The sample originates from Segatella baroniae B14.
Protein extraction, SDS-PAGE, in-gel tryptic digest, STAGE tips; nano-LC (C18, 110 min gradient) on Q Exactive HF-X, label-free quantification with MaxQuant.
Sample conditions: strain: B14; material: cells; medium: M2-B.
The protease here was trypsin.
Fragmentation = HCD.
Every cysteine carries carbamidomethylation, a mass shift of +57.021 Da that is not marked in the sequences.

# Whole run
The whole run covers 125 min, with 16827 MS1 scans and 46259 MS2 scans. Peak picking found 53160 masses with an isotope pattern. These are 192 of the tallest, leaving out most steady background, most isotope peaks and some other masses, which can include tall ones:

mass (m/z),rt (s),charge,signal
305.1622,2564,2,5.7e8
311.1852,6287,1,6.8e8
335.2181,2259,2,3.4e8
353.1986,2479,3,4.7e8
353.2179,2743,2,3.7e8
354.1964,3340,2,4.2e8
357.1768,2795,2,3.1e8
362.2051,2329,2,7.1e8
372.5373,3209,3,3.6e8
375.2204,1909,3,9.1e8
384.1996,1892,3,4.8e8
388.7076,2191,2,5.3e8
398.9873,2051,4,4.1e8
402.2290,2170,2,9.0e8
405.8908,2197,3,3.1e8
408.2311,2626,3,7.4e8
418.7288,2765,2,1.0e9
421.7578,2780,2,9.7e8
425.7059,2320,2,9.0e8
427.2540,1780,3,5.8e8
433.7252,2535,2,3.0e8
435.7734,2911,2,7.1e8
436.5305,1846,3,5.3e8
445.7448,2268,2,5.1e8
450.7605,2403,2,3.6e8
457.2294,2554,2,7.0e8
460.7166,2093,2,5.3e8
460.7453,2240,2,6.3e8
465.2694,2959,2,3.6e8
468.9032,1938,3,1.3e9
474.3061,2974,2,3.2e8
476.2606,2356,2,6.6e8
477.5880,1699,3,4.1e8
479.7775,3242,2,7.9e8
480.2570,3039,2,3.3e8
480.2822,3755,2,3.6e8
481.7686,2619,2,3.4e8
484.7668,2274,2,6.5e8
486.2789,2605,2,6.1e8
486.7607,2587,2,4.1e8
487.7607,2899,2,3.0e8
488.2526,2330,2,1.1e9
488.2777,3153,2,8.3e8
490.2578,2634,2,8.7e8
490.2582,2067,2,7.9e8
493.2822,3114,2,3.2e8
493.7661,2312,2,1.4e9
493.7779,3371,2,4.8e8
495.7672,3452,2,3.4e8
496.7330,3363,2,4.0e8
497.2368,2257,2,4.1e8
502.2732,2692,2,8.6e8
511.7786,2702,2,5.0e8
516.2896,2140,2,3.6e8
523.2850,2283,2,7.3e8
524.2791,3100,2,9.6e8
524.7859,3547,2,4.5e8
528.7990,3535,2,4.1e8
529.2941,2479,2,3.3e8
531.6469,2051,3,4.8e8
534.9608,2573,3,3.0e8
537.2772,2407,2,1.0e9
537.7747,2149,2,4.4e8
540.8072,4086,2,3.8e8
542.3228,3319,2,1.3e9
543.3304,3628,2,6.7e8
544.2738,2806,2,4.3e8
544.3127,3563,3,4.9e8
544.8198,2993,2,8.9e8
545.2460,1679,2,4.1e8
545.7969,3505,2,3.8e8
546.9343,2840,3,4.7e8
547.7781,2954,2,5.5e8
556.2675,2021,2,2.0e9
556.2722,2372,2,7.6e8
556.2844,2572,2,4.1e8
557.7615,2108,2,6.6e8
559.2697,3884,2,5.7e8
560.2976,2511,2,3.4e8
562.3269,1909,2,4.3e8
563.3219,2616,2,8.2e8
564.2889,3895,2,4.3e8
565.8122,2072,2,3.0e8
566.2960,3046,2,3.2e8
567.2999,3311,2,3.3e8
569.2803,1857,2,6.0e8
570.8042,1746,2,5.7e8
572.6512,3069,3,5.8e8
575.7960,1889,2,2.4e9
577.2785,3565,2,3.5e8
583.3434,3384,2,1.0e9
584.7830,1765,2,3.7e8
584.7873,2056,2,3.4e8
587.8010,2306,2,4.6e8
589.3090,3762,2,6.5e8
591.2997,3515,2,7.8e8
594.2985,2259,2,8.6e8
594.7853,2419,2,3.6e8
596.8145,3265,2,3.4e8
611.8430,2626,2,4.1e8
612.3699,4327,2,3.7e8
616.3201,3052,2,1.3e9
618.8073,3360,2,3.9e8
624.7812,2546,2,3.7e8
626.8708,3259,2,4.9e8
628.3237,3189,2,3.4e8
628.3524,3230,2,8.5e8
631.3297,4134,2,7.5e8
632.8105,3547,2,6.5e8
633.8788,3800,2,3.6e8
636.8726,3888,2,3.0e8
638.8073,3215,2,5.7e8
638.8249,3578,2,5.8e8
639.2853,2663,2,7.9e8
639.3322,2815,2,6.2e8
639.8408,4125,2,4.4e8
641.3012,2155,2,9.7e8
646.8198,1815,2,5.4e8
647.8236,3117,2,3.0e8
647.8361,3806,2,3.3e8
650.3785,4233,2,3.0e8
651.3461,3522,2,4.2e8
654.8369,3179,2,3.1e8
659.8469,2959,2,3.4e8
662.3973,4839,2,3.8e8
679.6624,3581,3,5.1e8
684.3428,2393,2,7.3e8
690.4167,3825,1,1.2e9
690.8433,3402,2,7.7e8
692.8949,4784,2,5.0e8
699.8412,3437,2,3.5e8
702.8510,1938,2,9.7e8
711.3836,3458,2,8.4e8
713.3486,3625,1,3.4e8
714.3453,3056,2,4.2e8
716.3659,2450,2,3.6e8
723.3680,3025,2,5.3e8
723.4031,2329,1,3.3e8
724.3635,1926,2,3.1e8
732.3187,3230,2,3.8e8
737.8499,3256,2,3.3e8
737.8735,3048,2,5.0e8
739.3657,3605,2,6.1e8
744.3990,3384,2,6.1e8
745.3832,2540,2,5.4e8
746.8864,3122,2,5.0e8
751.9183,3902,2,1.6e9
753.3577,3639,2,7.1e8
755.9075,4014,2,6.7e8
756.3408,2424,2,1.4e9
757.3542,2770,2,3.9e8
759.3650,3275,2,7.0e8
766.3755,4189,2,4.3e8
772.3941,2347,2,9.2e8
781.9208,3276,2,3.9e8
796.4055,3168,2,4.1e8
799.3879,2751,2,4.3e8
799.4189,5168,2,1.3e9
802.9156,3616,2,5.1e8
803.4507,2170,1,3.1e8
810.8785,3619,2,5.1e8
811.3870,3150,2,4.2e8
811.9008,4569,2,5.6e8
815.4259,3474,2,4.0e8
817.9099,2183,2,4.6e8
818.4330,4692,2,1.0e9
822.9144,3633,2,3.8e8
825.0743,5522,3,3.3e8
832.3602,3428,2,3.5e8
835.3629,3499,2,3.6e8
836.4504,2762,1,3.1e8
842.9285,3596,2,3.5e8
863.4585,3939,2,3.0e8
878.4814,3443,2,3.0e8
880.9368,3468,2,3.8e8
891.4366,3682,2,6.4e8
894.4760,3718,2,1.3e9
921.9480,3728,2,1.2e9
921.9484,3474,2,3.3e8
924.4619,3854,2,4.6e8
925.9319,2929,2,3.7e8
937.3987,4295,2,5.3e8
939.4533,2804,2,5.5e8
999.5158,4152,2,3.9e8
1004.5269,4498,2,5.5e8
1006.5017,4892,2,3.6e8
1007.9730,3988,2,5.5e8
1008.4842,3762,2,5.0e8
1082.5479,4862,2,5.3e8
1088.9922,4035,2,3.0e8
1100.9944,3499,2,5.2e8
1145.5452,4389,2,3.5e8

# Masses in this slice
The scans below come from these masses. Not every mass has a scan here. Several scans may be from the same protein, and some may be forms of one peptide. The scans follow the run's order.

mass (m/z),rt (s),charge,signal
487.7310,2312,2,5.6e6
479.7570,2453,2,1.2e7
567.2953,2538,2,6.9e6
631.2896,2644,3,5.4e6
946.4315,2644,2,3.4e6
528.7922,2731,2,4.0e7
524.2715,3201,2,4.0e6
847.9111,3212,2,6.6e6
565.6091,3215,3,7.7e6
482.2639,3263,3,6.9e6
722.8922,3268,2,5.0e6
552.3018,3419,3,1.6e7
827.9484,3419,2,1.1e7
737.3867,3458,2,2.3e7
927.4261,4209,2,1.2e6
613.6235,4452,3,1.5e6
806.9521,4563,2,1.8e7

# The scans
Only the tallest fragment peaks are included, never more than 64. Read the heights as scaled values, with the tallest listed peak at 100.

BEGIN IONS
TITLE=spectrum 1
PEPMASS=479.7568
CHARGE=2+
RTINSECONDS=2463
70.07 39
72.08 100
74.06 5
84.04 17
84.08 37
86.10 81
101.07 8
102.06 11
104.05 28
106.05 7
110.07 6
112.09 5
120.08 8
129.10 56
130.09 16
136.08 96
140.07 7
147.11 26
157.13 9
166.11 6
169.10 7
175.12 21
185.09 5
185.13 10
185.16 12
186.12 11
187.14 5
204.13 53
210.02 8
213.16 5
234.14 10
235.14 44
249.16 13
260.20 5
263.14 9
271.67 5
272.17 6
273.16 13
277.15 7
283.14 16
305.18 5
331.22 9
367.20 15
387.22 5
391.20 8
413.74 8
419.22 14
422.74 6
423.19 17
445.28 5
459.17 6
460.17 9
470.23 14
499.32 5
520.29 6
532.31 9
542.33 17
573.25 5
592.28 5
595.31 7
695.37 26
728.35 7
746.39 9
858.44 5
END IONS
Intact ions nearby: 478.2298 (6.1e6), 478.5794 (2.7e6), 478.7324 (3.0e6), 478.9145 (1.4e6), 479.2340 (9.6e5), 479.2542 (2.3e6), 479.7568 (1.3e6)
Best candidate: VYYINASK at M+1, confident
Assigned peaks: {"147.11": "y1", "234.14": "y2", "305.18": "y3", "419.22": "y4", "532.31": "y5", "695.37": "y6", "858.44": "y7", "263.14": "b2", "129.10": "y1-H2O", "130.09": "y1-NH3", "235.14": "a2", "249.16": "internal-YI-CO", "277.15": "internal-YI", "391.20": "internal-YIN", "72.08": "immonium V", "84.08": "immonium K-NH3", "86.10": "immonium L/I", "136.08": "immonium Y"}

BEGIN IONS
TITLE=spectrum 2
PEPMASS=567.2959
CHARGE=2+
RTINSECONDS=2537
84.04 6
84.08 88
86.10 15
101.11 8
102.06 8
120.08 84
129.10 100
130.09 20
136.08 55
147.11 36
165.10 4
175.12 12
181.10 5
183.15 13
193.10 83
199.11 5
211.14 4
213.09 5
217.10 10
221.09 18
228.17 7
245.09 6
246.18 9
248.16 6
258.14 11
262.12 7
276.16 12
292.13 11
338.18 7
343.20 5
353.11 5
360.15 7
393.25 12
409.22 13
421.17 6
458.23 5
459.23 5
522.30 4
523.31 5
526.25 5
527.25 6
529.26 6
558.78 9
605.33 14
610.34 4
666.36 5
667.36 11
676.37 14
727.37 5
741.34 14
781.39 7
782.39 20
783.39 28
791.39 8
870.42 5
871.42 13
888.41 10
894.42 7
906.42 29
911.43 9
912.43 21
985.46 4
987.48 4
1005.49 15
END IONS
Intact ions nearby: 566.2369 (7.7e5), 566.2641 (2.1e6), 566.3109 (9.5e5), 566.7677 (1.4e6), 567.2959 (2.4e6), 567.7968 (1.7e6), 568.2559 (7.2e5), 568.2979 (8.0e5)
Best candidate: KVDDAPDFVK, confident
Assigned peaks: {"147.11": "y1", "246.18": "y2", "393.25": "y3", "605.33": "y5", "676.37": "y6", "791.39": "y7", "906.42": "y8", "1005.49": "y9", "228.17": "b2", "343.20": "b3", "458.23": "b4", "529.26": "b5", "741.34": "b7", "888.41": "b8", "987.48": "b9", "129.10": "y1-H2O", "130.09": "y1-NH3", "211.14": "b2-NH3", "101.11": "a1", "558.78": "precursor-NH3(2+)", "360.15": "internal-PDF", "459.23": "internal-PDFV", "84.08": "immonium K-NH3", "120.08": "immonium F"}

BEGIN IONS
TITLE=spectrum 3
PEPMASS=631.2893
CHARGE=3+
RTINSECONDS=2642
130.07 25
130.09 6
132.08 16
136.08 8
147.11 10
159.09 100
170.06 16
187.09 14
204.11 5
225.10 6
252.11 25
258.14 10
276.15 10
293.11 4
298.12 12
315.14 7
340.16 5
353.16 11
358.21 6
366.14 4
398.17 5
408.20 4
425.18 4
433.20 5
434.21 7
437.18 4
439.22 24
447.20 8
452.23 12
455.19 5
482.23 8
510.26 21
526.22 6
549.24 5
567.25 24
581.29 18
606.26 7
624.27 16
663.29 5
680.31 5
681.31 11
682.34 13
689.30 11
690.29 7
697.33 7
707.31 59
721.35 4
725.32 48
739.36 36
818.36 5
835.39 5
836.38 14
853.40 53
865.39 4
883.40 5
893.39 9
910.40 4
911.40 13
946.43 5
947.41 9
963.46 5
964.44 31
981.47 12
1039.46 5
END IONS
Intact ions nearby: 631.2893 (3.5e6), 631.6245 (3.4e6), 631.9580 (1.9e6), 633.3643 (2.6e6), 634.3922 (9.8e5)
Best candidate: HNTVDGTWQNGTAAYEK, confident
Assigned peaks: {"147.11": "y1", "276.15": "y2", "439.22": "y3", "510.26": "y4", "581.29": "y5", "682.34": "y6", "739.36": "y7", "853.40": "y8", "981.47": "y9", "252.11": "b2", "353.16": "b3", "452.23": "b4", "567.25": "b5", "624.27": "b6", "725.32": "b7", "911.40": "b8", "1039.46": "b9", "130.09": "y1-NH3", "258.14": "y2-H2O", "721.35": "y7-H2O", "835.39": "y8-H2O", "836.38": "y8-NH3", "963.46": "y9-H2O", "964.44": "y9-NH3", "482.23": "y9-H2O(2+)", "434.21": "b4-H2O", "549.24": "b5-H2O", "606.26": "b6-H2O", "707.31": "b7-H2O", "893.39": "b8-H2O", "447.20": "b8-H2O(2+)", "697.33": "a7", "883.40": "a8", "946.43": "precursor(2+)", "293.11": "internal-YE", "315.14": "internal-WQ", "136.08": "immonium Y", "159.09": "immonium W"}

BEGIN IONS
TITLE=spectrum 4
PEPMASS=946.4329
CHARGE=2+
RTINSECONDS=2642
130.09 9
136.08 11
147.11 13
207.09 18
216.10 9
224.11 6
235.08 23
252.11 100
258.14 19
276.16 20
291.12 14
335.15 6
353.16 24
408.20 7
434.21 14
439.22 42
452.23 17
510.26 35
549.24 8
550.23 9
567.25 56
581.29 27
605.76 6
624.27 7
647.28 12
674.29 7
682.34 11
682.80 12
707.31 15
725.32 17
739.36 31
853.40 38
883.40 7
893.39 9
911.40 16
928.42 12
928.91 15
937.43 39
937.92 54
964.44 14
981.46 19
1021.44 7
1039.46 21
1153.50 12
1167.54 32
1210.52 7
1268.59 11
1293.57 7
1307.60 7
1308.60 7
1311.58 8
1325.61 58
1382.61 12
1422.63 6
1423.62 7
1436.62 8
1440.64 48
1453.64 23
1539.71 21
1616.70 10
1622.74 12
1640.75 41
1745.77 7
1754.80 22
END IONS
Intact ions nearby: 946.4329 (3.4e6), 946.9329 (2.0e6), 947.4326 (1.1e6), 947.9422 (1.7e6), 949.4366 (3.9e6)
Same neutral mass as scan 3, in a different charge state and at about the same time. Shared peaks include that scan's y2, y3, y4, y5, y6, y7, y8 and y9.
Best candidate: HNTVDGTWQNGTAAYEK, confident
Assigned peaks: {"147.11": "y1", "276.16": "y2", "439.22": "y3", "510.26": "y4", "581.29": "y5", "682.34": "y6", "739.36": "y7", "853.40": "y8", "981.46": "y9", "1167.54": "y10", "1268.59": "y11", "1325.61": "y12", "1440.64": "y13", "1539.71": "y14", "1640.75": "y15", "1754.80": "y16", "252.11": "b2", "353.16": "b3", "452.23": "b4", "567.25": "b5", "624.27": "b6", "725.32": "b7", "911.40": "b8", "1039.46": "b9", "1153.50": "b10", "1210.52": "b11", "605.76": "b11(2+)", "1311.58": "b12", "1382.61": "b13", "1453.64": "b14", "1616.70": "b15", "130.09": "y1-NH3", "258.14": "y2-H2O", "964.44": "y9-NH3", "1307.60": "y12-H2O", "1422.63": "y13-H2O", "1423.62": "y13-NH3", "1622.74": "y15-H2O", "235.08": "b2-NH3", "335.15": "b3-H2O", "434.21": "b4-H2O", "549.24": "b5-H2O", "550.23": "b5-NH3", "707.31": "b7-H2O", "893.39": "b8-H2O", "1021.44": "b9-H2O", "1293.57": "b12-H2O", "647.28": "b12-H2O(2+)", "682.80": "b13-H2O(2+)", "1436.62": "b14-NH3", "224.11": "a2", "883.40": "a8", "937.43": "precursor-H2O(2+)", "937.92": "precursor-NH3(2+)", "216.10": "internal-NT", "136.08": "immonium Y", "1308.60": "y12-H2O isotope"}

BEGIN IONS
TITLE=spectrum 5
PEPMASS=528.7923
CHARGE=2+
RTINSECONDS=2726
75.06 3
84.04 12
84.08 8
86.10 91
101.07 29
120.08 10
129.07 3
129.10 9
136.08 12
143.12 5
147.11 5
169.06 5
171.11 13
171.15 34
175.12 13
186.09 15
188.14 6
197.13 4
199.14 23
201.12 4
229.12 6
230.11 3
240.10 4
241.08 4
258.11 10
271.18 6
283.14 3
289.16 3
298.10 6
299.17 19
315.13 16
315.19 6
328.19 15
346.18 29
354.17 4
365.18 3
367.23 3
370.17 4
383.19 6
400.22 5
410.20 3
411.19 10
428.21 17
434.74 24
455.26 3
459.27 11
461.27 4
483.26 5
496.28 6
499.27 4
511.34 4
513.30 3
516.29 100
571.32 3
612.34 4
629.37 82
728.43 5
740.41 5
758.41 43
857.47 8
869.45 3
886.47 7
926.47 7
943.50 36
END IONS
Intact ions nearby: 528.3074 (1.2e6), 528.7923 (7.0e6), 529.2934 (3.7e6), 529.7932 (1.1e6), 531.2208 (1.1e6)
Best candidate: IGQEIGLGNR, confident
Assigned peaks: {"175.12": "y1", "289.16": "y2", "346.18": "y3", "459.27": "y4", "516.29": "y5", "629.37": "y6", "758.41": "y7", "886.47": "y8", "943.50": "y9", "171.11": "b2", "299.17": "b3", "428.21": "b4", "499.27": "y5-NH3", "612.34": "y6-NH3", "740.41": "y7-H2O", "869.45": "y8-NH3", "434.74": "y8-H2O(2+)", "926.47": "y9-NH3", "410.20": "b4-H2O", "411.19": "b4-NH3", "143.12": "a2", "271.18": "a3", "400.22": "a4", "186.09": "internal-GQ", "230.11": "internal-QE-CO", "240.10": "internal-QE-H2O", "258.11": "internal-QE", "315.13": "internal-GQE", "84.04": "immonium E-H2O", "86.10": "immonium L/I", "101.07": "immonium Q"}

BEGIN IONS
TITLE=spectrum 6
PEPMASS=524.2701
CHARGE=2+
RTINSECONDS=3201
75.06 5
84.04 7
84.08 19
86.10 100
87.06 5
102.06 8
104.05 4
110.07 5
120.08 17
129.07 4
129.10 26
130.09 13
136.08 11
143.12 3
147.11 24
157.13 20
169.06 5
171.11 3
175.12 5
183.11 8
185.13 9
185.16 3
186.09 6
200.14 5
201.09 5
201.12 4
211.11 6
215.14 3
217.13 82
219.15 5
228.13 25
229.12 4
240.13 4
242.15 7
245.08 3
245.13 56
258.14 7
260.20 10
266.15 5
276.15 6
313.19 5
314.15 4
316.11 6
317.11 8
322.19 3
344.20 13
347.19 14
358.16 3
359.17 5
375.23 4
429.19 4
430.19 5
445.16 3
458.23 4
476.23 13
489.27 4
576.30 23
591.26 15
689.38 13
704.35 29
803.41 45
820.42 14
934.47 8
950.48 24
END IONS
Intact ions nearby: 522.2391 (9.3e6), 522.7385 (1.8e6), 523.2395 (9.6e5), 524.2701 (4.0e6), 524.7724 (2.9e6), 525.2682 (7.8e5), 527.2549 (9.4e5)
Best candidate: PFVLDEAEK, confident
Assigned peaks: {"147.11": "y1", "276.15": "y2", "347.19": "y3", "476.23": "y4", "591.26": "y5", "704.35": "y6", "803.41": "y7", "950.48": "y8", "245.13": "b2", "344.20": "b3", "129.10": "y1-H2O", "130.09": "y1-NH3", "258.14": "y2-H2O", "458.23": "y4-H2O", "217.13": "a2", "201.09": "internal-EA", "201.12": "internal-LD-CO", "229.12": "internal-LD", "245.08": "internal-DE", "316.11": "internal-DEA", "358.16": "internal-LDE", "445.16": "internal-DEAE", "84.04": "immonium E-H2O", "84.08": "immonium K-NH3", "86.10": "immonium L/I", "102.06": "immonium E", "120.08": "immonium F"}

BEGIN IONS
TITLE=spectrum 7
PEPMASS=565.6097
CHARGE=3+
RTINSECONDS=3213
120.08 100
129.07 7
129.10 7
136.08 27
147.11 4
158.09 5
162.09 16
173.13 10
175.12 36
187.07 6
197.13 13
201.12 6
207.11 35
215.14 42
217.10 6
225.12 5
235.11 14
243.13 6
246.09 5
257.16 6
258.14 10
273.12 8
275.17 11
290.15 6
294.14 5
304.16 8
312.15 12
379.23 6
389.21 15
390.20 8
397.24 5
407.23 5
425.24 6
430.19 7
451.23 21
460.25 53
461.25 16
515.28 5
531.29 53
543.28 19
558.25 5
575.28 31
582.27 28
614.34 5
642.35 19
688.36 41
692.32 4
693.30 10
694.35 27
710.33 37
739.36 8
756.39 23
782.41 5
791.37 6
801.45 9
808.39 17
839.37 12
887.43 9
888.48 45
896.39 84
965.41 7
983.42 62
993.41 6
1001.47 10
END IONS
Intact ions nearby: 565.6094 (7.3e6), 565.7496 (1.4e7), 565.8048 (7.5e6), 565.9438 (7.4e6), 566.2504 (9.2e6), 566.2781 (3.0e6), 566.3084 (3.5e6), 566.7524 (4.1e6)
Best candidate: KGEDIVNMNYAAVDR, confident
Assigned peaks: {"175.12": "y1", "290.15": "y2", "389.21": "y3", "460.25": "y4", "531.29": "y5", "694.35": "y6", "808.39": "y7", "430.19": "b4", "543.28": "b5", "642.35": "b6", "756.39": "b7", "887.43": "b8", "1001.47": "b9", "158.09": "y1-NH3", "273.12": "y2-NH3", "791.37": "y7-NH3", "739.36": "b7-NH3", "515.28": "a5", "136.08": "immonium Y"}
Probably co-isolated: EISLLNADQK (2+), giving y1 147.11, b2 243.13, y2 275.17, y3 390.20, y5 575.28, y6 688.36, y7 801.45, y8 888.48

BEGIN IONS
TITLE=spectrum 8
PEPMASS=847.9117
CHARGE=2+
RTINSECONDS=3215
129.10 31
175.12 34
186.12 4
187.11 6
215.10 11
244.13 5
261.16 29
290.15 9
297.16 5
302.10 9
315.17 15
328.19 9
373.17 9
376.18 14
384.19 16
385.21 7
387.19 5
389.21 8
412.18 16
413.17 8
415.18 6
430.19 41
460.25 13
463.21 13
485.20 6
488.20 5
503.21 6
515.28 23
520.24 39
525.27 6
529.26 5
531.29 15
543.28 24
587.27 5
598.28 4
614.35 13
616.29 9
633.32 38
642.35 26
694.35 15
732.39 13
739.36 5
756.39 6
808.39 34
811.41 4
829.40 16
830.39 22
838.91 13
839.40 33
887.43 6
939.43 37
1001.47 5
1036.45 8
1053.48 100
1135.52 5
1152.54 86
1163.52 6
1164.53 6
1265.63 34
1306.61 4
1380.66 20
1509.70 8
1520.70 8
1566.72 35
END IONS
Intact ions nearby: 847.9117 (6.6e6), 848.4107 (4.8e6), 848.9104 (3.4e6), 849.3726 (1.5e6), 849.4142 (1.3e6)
Same neutral mass as scan 7, in a different charge state and at about the same time. The peaks in common include scan 7's b9, y1, y2, y3, y4, y5, y6 and y7.
Best candidate: KGEDIVNMNYAAVDR, confident
Assigned peaks: {"175.12": "y1", "290.15": "y2", "389.21": "y3", "460.25": "y4", "531.29": "y5", "694.35": "y6", "808.39": "y7", "939.43": "y8", "1053.48": "y9", "1152.54": "y10", "1265.63": "y11", "633.32": "y11(2+)", "1380.66": "y12", "1509.70": "y13", "1566.72": "y14", "186.12": "b2", "315.17": "b3", "430.19": "b4", "543.28": "b5", "642.35": "b6", "756.39": "b7", "887.43": "b8", "1001.47": "b9", "1164.53": "b10", "1306.61": "b12", "1520.70": "b14", "1036.45": "y9-NH3", "1135.52": "y10-NH3", "297.16": "b3-H2O", "412.18": "b4-H2O", "413.17": "b4-NH3", "525.27": "b5-H2O", "739.36": "b7-NH3", "515.28": "a5", "614.35": "a6", "838.91": "precursor-H2O(2+)", "839.40": "precursor-NH3(2+)", "187.11": "internal-VD-CO", "215.10": "internal-VD", "302.10": "internal-GED", "328.19": "internal-DIV", "415.18": "internal-GEDI"}

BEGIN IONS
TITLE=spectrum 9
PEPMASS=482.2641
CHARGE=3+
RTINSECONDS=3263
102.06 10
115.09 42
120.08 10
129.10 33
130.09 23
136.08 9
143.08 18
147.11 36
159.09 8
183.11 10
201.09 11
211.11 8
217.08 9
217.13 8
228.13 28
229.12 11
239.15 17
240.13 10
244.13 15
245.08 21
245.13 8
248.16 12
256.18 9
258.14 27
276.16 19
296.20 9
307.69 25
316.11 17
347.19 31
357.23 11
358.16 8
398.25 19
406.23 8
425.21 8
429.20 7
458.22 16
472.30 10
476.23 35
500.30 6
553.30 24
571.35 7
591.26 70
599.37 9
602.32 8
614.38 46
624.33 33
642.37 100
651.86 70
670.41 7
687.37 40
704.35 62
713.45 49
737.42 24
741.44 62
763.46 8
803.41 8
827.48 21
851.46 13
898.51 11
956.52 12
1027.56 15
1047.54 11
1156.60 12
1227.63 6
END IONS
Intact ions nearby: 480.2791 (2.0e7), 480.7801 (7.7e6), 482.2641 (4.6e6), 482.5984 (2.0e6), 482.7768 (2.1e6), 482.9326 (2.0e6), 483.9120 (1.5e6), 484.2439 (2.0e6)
Against scan 6, the neutral mass is about 397.24 Da heavier. Shared peaks include scan 6's y1, y2, y3, y4, y5, y6 and y7. Moved by the same mass: that scan's b2 to 642.37 (b6 here), b3 to 741.44 (b7 here).
Best candidate: AAVRPFVLDEAEK, confident
Assigned peaks: {"147.11": "y1", "276.16": "y2", "347.19": "y3", "476.23": "y4", "591.26": "y5", "704.35": "y6", "803.41": "y7", "1047.54": "y9", "602.32": "y10(2+)", "651.86": "y11(2+)", "687.37": "y12(2+)", "143.08": "b2", "398.25": "b4", "248.16": "b5(2+)", "642.37": "b6", "741.44": "b7", "129.10": "y1-H2O", "130.09": "y1-NH3", "258.14": "y2-H2O", "458.22": "y4-H2O", "239.15": "b5-H2O(2+)", "115.09": "a2", "614.38": "a6", "713.45": "a7", "201.09": "internal-EA", "217.08": "internal-DE-CO", "217.13": "internal-PF-CO", "229.12": "internal-LD", "245.08": "internal-DE", "245.13": "internal-PF", "256.18": "internal-VR", "316.11": "internal-DEA", "358.16": "internal-LDE", "429.20": "internal-LDEA", "500.30": "internal-VRPF", "102.06": "immonium E", "120.08": "immonium F"}

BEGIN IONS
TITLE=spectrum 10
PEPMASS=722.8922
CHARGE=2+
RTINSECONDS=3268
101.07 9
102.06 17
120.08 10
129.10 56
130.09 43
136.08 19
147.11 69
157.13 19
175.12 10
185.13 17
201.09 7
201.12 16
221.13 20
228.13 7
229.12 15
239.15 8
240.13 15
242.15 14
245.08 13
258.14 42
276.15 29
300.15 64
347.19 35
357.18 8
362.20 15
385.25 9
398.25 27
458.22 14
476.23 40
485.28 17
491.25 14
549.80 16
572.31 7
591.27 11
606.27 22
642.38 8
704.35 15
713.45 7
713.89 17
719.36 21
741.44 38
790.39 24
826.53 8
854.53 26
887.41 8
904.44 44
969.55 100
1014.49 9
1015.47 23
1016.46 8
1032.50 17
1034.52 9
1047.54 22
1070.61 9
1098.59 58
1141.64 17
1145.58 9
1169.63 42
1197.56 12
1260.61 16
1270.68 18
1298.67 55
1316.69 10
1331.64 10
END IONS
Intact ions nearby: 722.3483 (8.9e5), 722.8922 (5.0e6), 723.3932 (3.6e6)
The same neutral mass as scan 9, in a different charge state and at about the same time. Shared peaks include scan 9's b6, b7, y1, y2, y3, y4, y5 and y9.
Best candidate: AAVRPFVLDEAEK, confident
Assigned peaks: {"147.11": "y1", "276.15": "y2", "347.19": "y3", "476.23": "y4", "591.27": "y5", "1047.54": "y9", "242.15": "b3", "398.25": "b4", "642.38": "b6", "741.44": "b7", "854.53": "b8", "969.55": "b9", "485.28": "b9(2+)", "1098.59": "b10", "549.80": "b10(2+)", "1169.63": "b11", "1298.67": "b12", "129.10": "y1-H2O", "130.09": "y1-NH3", "258.14": "y2-H2O", "458.22": "y4-H2O", "826.53": "a8", "1070.61": "a10", "1141.64": "a11", "1270.68": "a12", "713.89": "precursor-H2O(2+)", "201.09": "internal-EA", "201.12": "internal-LD-CO", "229.12": "internal-LD", "245.08": "internal-DE", "572.31": "internal-PFVLD", "102.06": "immonium E", "120.08": "immonium F"}

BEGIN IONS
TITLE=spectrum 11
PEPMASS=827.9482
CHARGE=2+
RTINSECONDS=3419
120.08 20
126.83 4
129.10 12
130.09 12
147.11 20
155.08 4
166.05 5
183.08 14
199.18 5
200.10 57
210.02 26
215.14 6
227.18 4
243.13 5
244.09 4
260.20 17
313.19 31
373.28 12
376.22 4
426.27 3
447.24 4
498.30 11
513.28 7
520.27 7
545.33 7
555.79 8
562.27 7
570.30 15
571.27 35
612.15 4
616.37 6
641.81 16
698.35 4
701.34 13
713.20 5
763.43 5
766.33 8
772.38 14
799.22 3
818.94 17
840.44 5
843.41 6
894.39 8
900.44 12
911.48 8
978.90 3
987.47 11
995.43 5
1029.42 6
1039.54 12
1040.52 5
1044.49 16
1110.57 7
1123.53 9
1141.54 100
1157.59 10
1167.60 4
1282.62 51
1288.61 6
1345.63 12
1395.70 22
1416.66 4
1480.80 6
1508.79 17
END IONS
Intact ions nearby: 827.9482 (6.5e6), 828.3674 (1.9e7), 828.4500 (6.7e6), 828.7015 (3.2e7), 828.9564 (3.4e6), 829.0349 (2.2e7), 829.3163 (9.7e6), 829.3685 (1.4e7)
Best candidate: ELVRPMNAQAGDLLK, confident
Assigned peaks: {"147.11": "y1", "260.20": "y2", "373.28": "y3", "545.33": "y5", "616.37": "y6", "1157.59": "y11", "763.43": "y14(2+)", "243.13": "b2", "498.30": "b4", "840.44": "b7", "911.48": "b8", "1039.54": "b9", "520.27": "b9(2+)", "1110.57": "b10", "555.79": "b10(2+)", "1167.60": "b11", "1282.62": "b12", "641.81": "b12(2+)", "1395.70": "b13", "698.35": "b13(2+)", "1508.79": "b14", "129.10": "y1-H2O", "130.09": "y1-NH3", "570.30": "y11-H2O(2+)", "447.24": "b8-H2O(2+)", "215.14": "a2", "1480.80": "a14", "818.94": "precursor-H2O(2+)", "244.09": "internal-AGD"}

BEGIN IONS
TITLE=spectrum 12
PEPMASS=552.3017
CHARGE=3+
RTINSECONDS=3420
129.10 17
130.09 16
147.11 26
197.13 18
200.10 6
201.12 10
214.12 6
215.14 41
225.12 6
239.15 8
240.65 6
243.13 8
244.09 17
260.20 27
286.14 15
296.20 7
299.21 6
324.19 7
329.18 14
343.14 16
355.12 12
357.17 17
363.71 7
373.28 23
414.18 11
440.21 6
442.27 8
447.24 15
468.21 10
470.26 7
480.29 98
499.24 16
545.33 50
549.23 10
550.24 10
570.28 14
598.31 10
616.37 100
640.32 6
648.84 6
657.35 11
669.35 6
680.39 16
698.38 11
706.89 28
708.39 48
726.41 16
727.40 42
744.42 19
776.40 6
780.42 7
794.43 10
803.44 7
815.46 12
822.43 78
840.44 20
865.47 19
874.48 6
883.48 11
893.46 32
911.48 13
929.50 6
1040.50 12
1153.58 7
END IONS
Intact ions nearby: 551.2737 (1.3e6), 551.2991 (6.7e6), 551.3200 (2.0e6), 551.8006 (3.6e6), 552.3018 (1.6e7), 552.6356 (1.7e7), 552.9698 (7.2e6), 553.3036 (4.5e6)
Same neutral mass as scan 11, in a different charge state and at about the same time. Recurring here: scan 11's b2, b7, b8, y1, y2, y3, y5 and y6.
Best candidate: ELVRPMNAQAGDLLK, confident
Assigned peaks: {"147.11": "y1", "260.20": "y2", "373.28": "y3", "545.33": "y5", "616.37": "y6", "744.42": "y7", "815.46": "y8", "929.50": "y9", "657.35": "y12(2+)", "706.89": "y13(2+)", "243.13": "b2", "840.44": "b7", "911.48": "b8", "129.10": "y1-H2O", "130.09": "y1-NH3", "727.40": "y7-NH3", "648.84": "y12-NH3(2+)", "698.38": "y13-NH3(2+)", "225.12": "b2-H2O", "324.19": "b3-H2O", "480.29": "b4-H2O", "240.65": "b4-H2O(2+)", "708.39": "b6-H2O", "822.43": "b7-H2O", "893.46": "b8-H2O", "447.24": "b8-H2O(2+)", "215.14": "a2", "883.48": "a8", "200.10": "internal-AQ", "244.09": "internal-AGD", "286.14": "internal-GDL", "343.14": "internal-PMN", "357.17": "internal-AGDL", "414.18": "internal-PMNA", "499.24": "internal-RPMN"}

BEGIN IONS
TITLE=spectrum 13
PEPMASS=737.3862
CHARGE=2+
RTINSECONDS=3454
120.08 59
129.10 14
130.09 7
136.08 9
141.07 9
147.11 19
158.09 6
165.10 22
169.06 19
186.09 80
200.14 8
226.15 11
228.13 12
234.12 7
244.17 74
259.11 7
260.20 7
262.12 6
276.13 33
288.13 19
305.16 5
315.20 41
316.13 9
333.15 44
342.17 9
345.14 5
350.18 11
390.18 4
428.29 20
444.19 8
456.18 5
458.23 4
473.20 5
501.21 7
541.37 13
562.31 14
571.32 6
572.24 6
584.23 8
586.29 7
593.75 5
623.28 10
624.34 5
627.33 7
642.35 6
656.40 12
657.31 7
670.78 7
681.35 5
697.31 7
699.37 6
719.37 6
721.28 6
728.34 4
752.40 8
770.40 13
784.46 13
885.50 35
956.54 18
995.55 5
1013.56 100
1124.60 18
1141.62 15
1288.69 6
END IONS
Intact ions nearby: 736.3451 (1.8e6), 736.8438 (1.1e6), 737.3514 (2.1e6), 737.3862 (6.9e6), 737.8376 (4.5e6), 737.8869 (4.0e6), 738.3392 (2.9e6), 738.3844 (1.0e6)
Best candidate: ANFQGATQDILAPK, confident
Assigned peaks: {"147.11": "y1", "244.17": "y2", "315.20": "y3", "428.29": "y4", "541.37": "y5", "656.40": "y6", "784.46": "y7", "885.50": "y8", "956.54": "y9", "1013.56": "y10", "1141.62": "y11", "571.32": "y11(2+)", "1288.69": "y12", "186.09": "b2", "333.15": "b3", "129.10": "y1-H2O", "130.09": "y1-NH3", "226.15": "y2-H2O", "995.55": "y10-H2O", "1124.60": "y11-NH3", "562.31": "y11-H2O(2+)", "169.06": "b2-NH3", "316.13": "b3-NH3", "444.19": "b4-NH3", "501.21": "b5-NH3", "572.24": "b6-NH3", "158.09": "a2", "305.16": "a3", "234.12": "internal-NF-CO", "262.12": "internal-NF", "276.13": "internal-FQ", "345.14": "internal-TQD", "390.18": "internal-NFQ", "458.23": "internal-TQDI", "120.08": "immonium F"}

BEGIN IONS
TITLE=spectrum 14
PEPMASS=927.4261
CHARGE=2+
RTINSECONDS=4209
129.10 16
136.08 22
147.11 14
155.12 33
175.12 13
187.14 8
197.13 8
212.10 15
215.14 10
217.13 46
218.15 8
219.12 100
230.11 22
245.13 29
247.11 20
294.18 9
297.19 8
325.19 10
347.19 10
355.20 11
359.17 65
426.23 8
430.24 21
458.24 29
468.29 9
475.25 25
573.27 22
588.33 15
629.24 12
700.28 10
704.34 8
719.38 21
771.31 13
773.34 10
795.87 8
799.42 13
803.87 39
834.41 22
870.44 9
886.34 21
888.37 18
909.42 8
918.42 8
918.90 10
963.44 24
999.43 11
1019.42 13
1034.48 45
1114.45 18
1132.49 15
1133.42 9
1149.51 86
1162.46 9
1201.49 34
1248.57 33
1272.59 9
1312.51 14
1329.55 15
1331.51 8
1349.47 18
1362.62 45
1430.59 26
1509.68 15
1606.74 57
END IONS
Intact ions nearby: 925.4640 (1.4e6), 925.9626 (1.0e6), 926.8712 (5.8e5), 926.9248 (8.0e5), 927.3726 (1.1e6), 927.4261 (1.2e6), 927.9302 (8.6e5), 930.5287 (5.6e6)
Best candidate: M(+15.99)VPFNVDAEDMIQEAK at M+1, confident
Assigned peaks: {"147.11": "y1", "218.15": "y2", "347.19": "y3", "475.25": "y4", "588.33": "y5", "719.38": "y6", "834.41": "y7", "963.44": "y8", "1034.48": "y9", "1149.51": "y10", "1248.57": "y11", "1362.62": "y12", "1509.68": "y13", "1606.74": "y14", "803.87": "y14(2+)", "247.11": "b2", "704.34": "b6", "129.10": "y1-H2O", "1132.49": "y10-NH3", "219.12": "a2", "918.42": "precursor-NH3(2+)", "197.13": "internal-VP", "217.13": "internal-PF-CO", "245.13": "internal-PF", "359.17": "internal-PFN", "458.24": "internal-VPFN", "573.27": "internal-PFNVD"}

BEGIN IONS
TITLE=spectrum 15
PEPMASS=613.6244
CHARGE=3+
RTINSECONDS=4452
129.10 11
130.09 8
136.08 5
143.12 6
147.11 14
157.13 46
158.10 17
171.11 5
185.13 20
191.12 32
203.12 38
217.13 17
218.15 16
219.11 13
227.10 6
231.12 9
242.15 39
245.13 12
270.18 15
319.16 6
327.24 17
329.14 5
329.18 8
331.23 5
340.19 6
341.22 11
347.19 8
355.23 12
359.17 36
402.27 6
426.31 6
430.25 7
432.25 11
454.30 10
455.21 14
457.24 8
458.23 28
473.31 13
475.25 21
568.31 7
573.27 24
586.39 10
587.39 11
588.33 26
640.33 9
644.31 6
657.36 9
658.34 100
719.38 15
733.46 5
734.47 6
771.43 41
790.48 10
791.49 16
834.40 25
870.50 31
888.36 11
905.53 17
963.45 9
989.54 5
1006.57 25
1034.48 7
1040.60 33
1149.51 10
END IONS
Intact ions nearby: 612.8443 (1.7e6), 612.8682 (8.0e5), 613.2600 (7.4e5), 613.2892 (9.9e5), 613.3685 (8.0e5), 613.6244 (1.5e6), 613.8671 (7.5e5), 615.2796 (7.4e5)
Best candidate: MVPFNVDAEDMIQEAK at M+2, confident
Assigned peaks: {"147.11": "y1", "218.15": "y2", "347.19": "y3", "475.25": "y4", "588.33": "y5", "719.38": "y6", "834.40": "y7", "963.45": "y8", "1034.48": "y9", "1149.51": "y10", "231.12": "b2", "129.10": "y1-H2O", "130.09": "y1-NH3", "329.18": "y3-H2O", "457.24": "y4-H2O", "203.12": "a2", "329.14": "internal-NVD", "359.17": "internal-PFN", "573.27": "internal-PFNVD", "644.31": "internal-PFNVDA"}

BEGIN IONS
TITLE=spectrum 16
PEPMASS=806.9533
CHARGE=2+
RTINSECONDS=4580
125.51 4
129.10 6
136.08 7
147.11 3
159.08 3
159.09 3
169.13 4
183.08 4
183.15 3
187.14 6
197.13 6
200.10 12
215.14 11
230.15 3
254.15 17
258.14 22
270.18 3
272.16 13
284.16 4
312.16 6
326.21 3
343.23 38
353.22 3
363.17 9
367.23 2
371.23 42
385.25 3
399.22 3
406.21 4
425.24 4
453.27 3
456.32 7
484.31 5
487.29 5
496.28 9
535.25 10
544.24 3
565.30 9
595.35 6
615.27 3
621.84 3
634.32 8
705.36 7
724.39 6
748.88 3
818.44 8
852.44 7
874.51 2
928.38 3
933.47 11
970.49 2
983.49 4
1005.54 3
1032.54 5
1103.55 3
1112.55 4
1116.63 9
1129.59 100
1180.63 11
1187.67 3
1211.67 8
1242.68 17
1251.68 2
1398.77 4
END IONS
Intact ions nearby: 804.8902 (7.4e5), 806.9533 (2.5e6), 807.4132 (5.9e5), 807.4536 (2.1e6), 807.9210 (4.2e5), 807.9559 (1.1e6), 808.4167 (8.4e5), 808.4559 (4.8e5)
Best candidate: ITGVIPVDLAVEQMK, confident
Assigned peaks: {"147.11": "y1", "406.21": "y3", "535.25": "y4", "634.32": "y5", "705.36": "y6", "818.44": "y7", "933.47": "y8", "1032.54": "y9", "1129.59": "y10", "565.30": "y10(2+)", "1242.68": "y11", "621.84": "y11(2+)", "1398.77": "y13", "215.14": "b2", "272.16": "b3", "371.23": "b4", "484.31": "b5", "129.10": "y1-H2O", "197.13": "b2-H2O", "254.15": "b3-H2O", "353.22": "b4-H2O", "187.14": "a2", "343.23": "a4", "456.32": "a5", "159.08": "internal-TG", "258.14": "internal-TGV", "270.18": "internal-GVI", "312.16": "internal-PVD", "367.23": "internal-GVIP", "425.24": "internal-IPVD", "496.28": "internal-PVDLA", "595.35": "internal-PVDLAV"}

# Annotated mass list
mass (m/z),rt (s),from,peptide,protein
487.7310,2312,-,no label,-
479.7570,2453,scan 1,VYYINASK at M+1,nifJ
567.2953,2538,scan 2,KVDDAPDFVK,nifJ
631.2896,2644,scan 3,HNTVDGTWQNGTAAYEK,nifJ
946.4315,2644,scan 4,HNTVDGTWQNGTAAYEK,nifJ
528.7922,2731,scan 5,IGQEIGLGNR,nifJ
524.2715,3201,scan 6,PFVLDEAEK,nifJ
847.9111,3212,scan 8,KGEDIVNMNYAAVDR,nifJ
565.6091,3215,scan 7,KGEDIVNMNYAAVDR,nifJ
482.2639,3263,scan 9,AAVRPFVLDEAEK,nifJ
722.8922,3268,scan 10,AAVRPFVLDEAEK,nifJ
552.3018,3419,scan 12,ELVRPMNAQAGDLLK,nifJ
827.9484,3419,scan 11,ELVRPMNAQAGDLLK,nifJ
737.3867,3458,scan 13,ANFQGATQDILAPK,nifJ
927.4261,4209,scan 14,M(+15.99)VPFNVDAEDMIQEAK at M+1,nifJ
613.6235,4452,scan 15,MVPFNVDAEDMIQEAK at M+2,nifJ
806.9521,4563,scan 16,ITGVIPVDLAVEQMK,nifJ

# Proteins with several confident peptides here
- Scans 1, 2, 3, 4, 5, 6, 7, 8, 9, 10, 11, 12, 13, 14, 15 and 16: 11 peptides of Pyruvate:ferredoxin (Flavodoxin) oxidoreductase (nifJ, D8DWJ0, Segatella baroniae). These scans cover residues 541-558, 570-584, 594-608, 630-654, 661-677, 705-731 and 768-783 of its 1196 residues.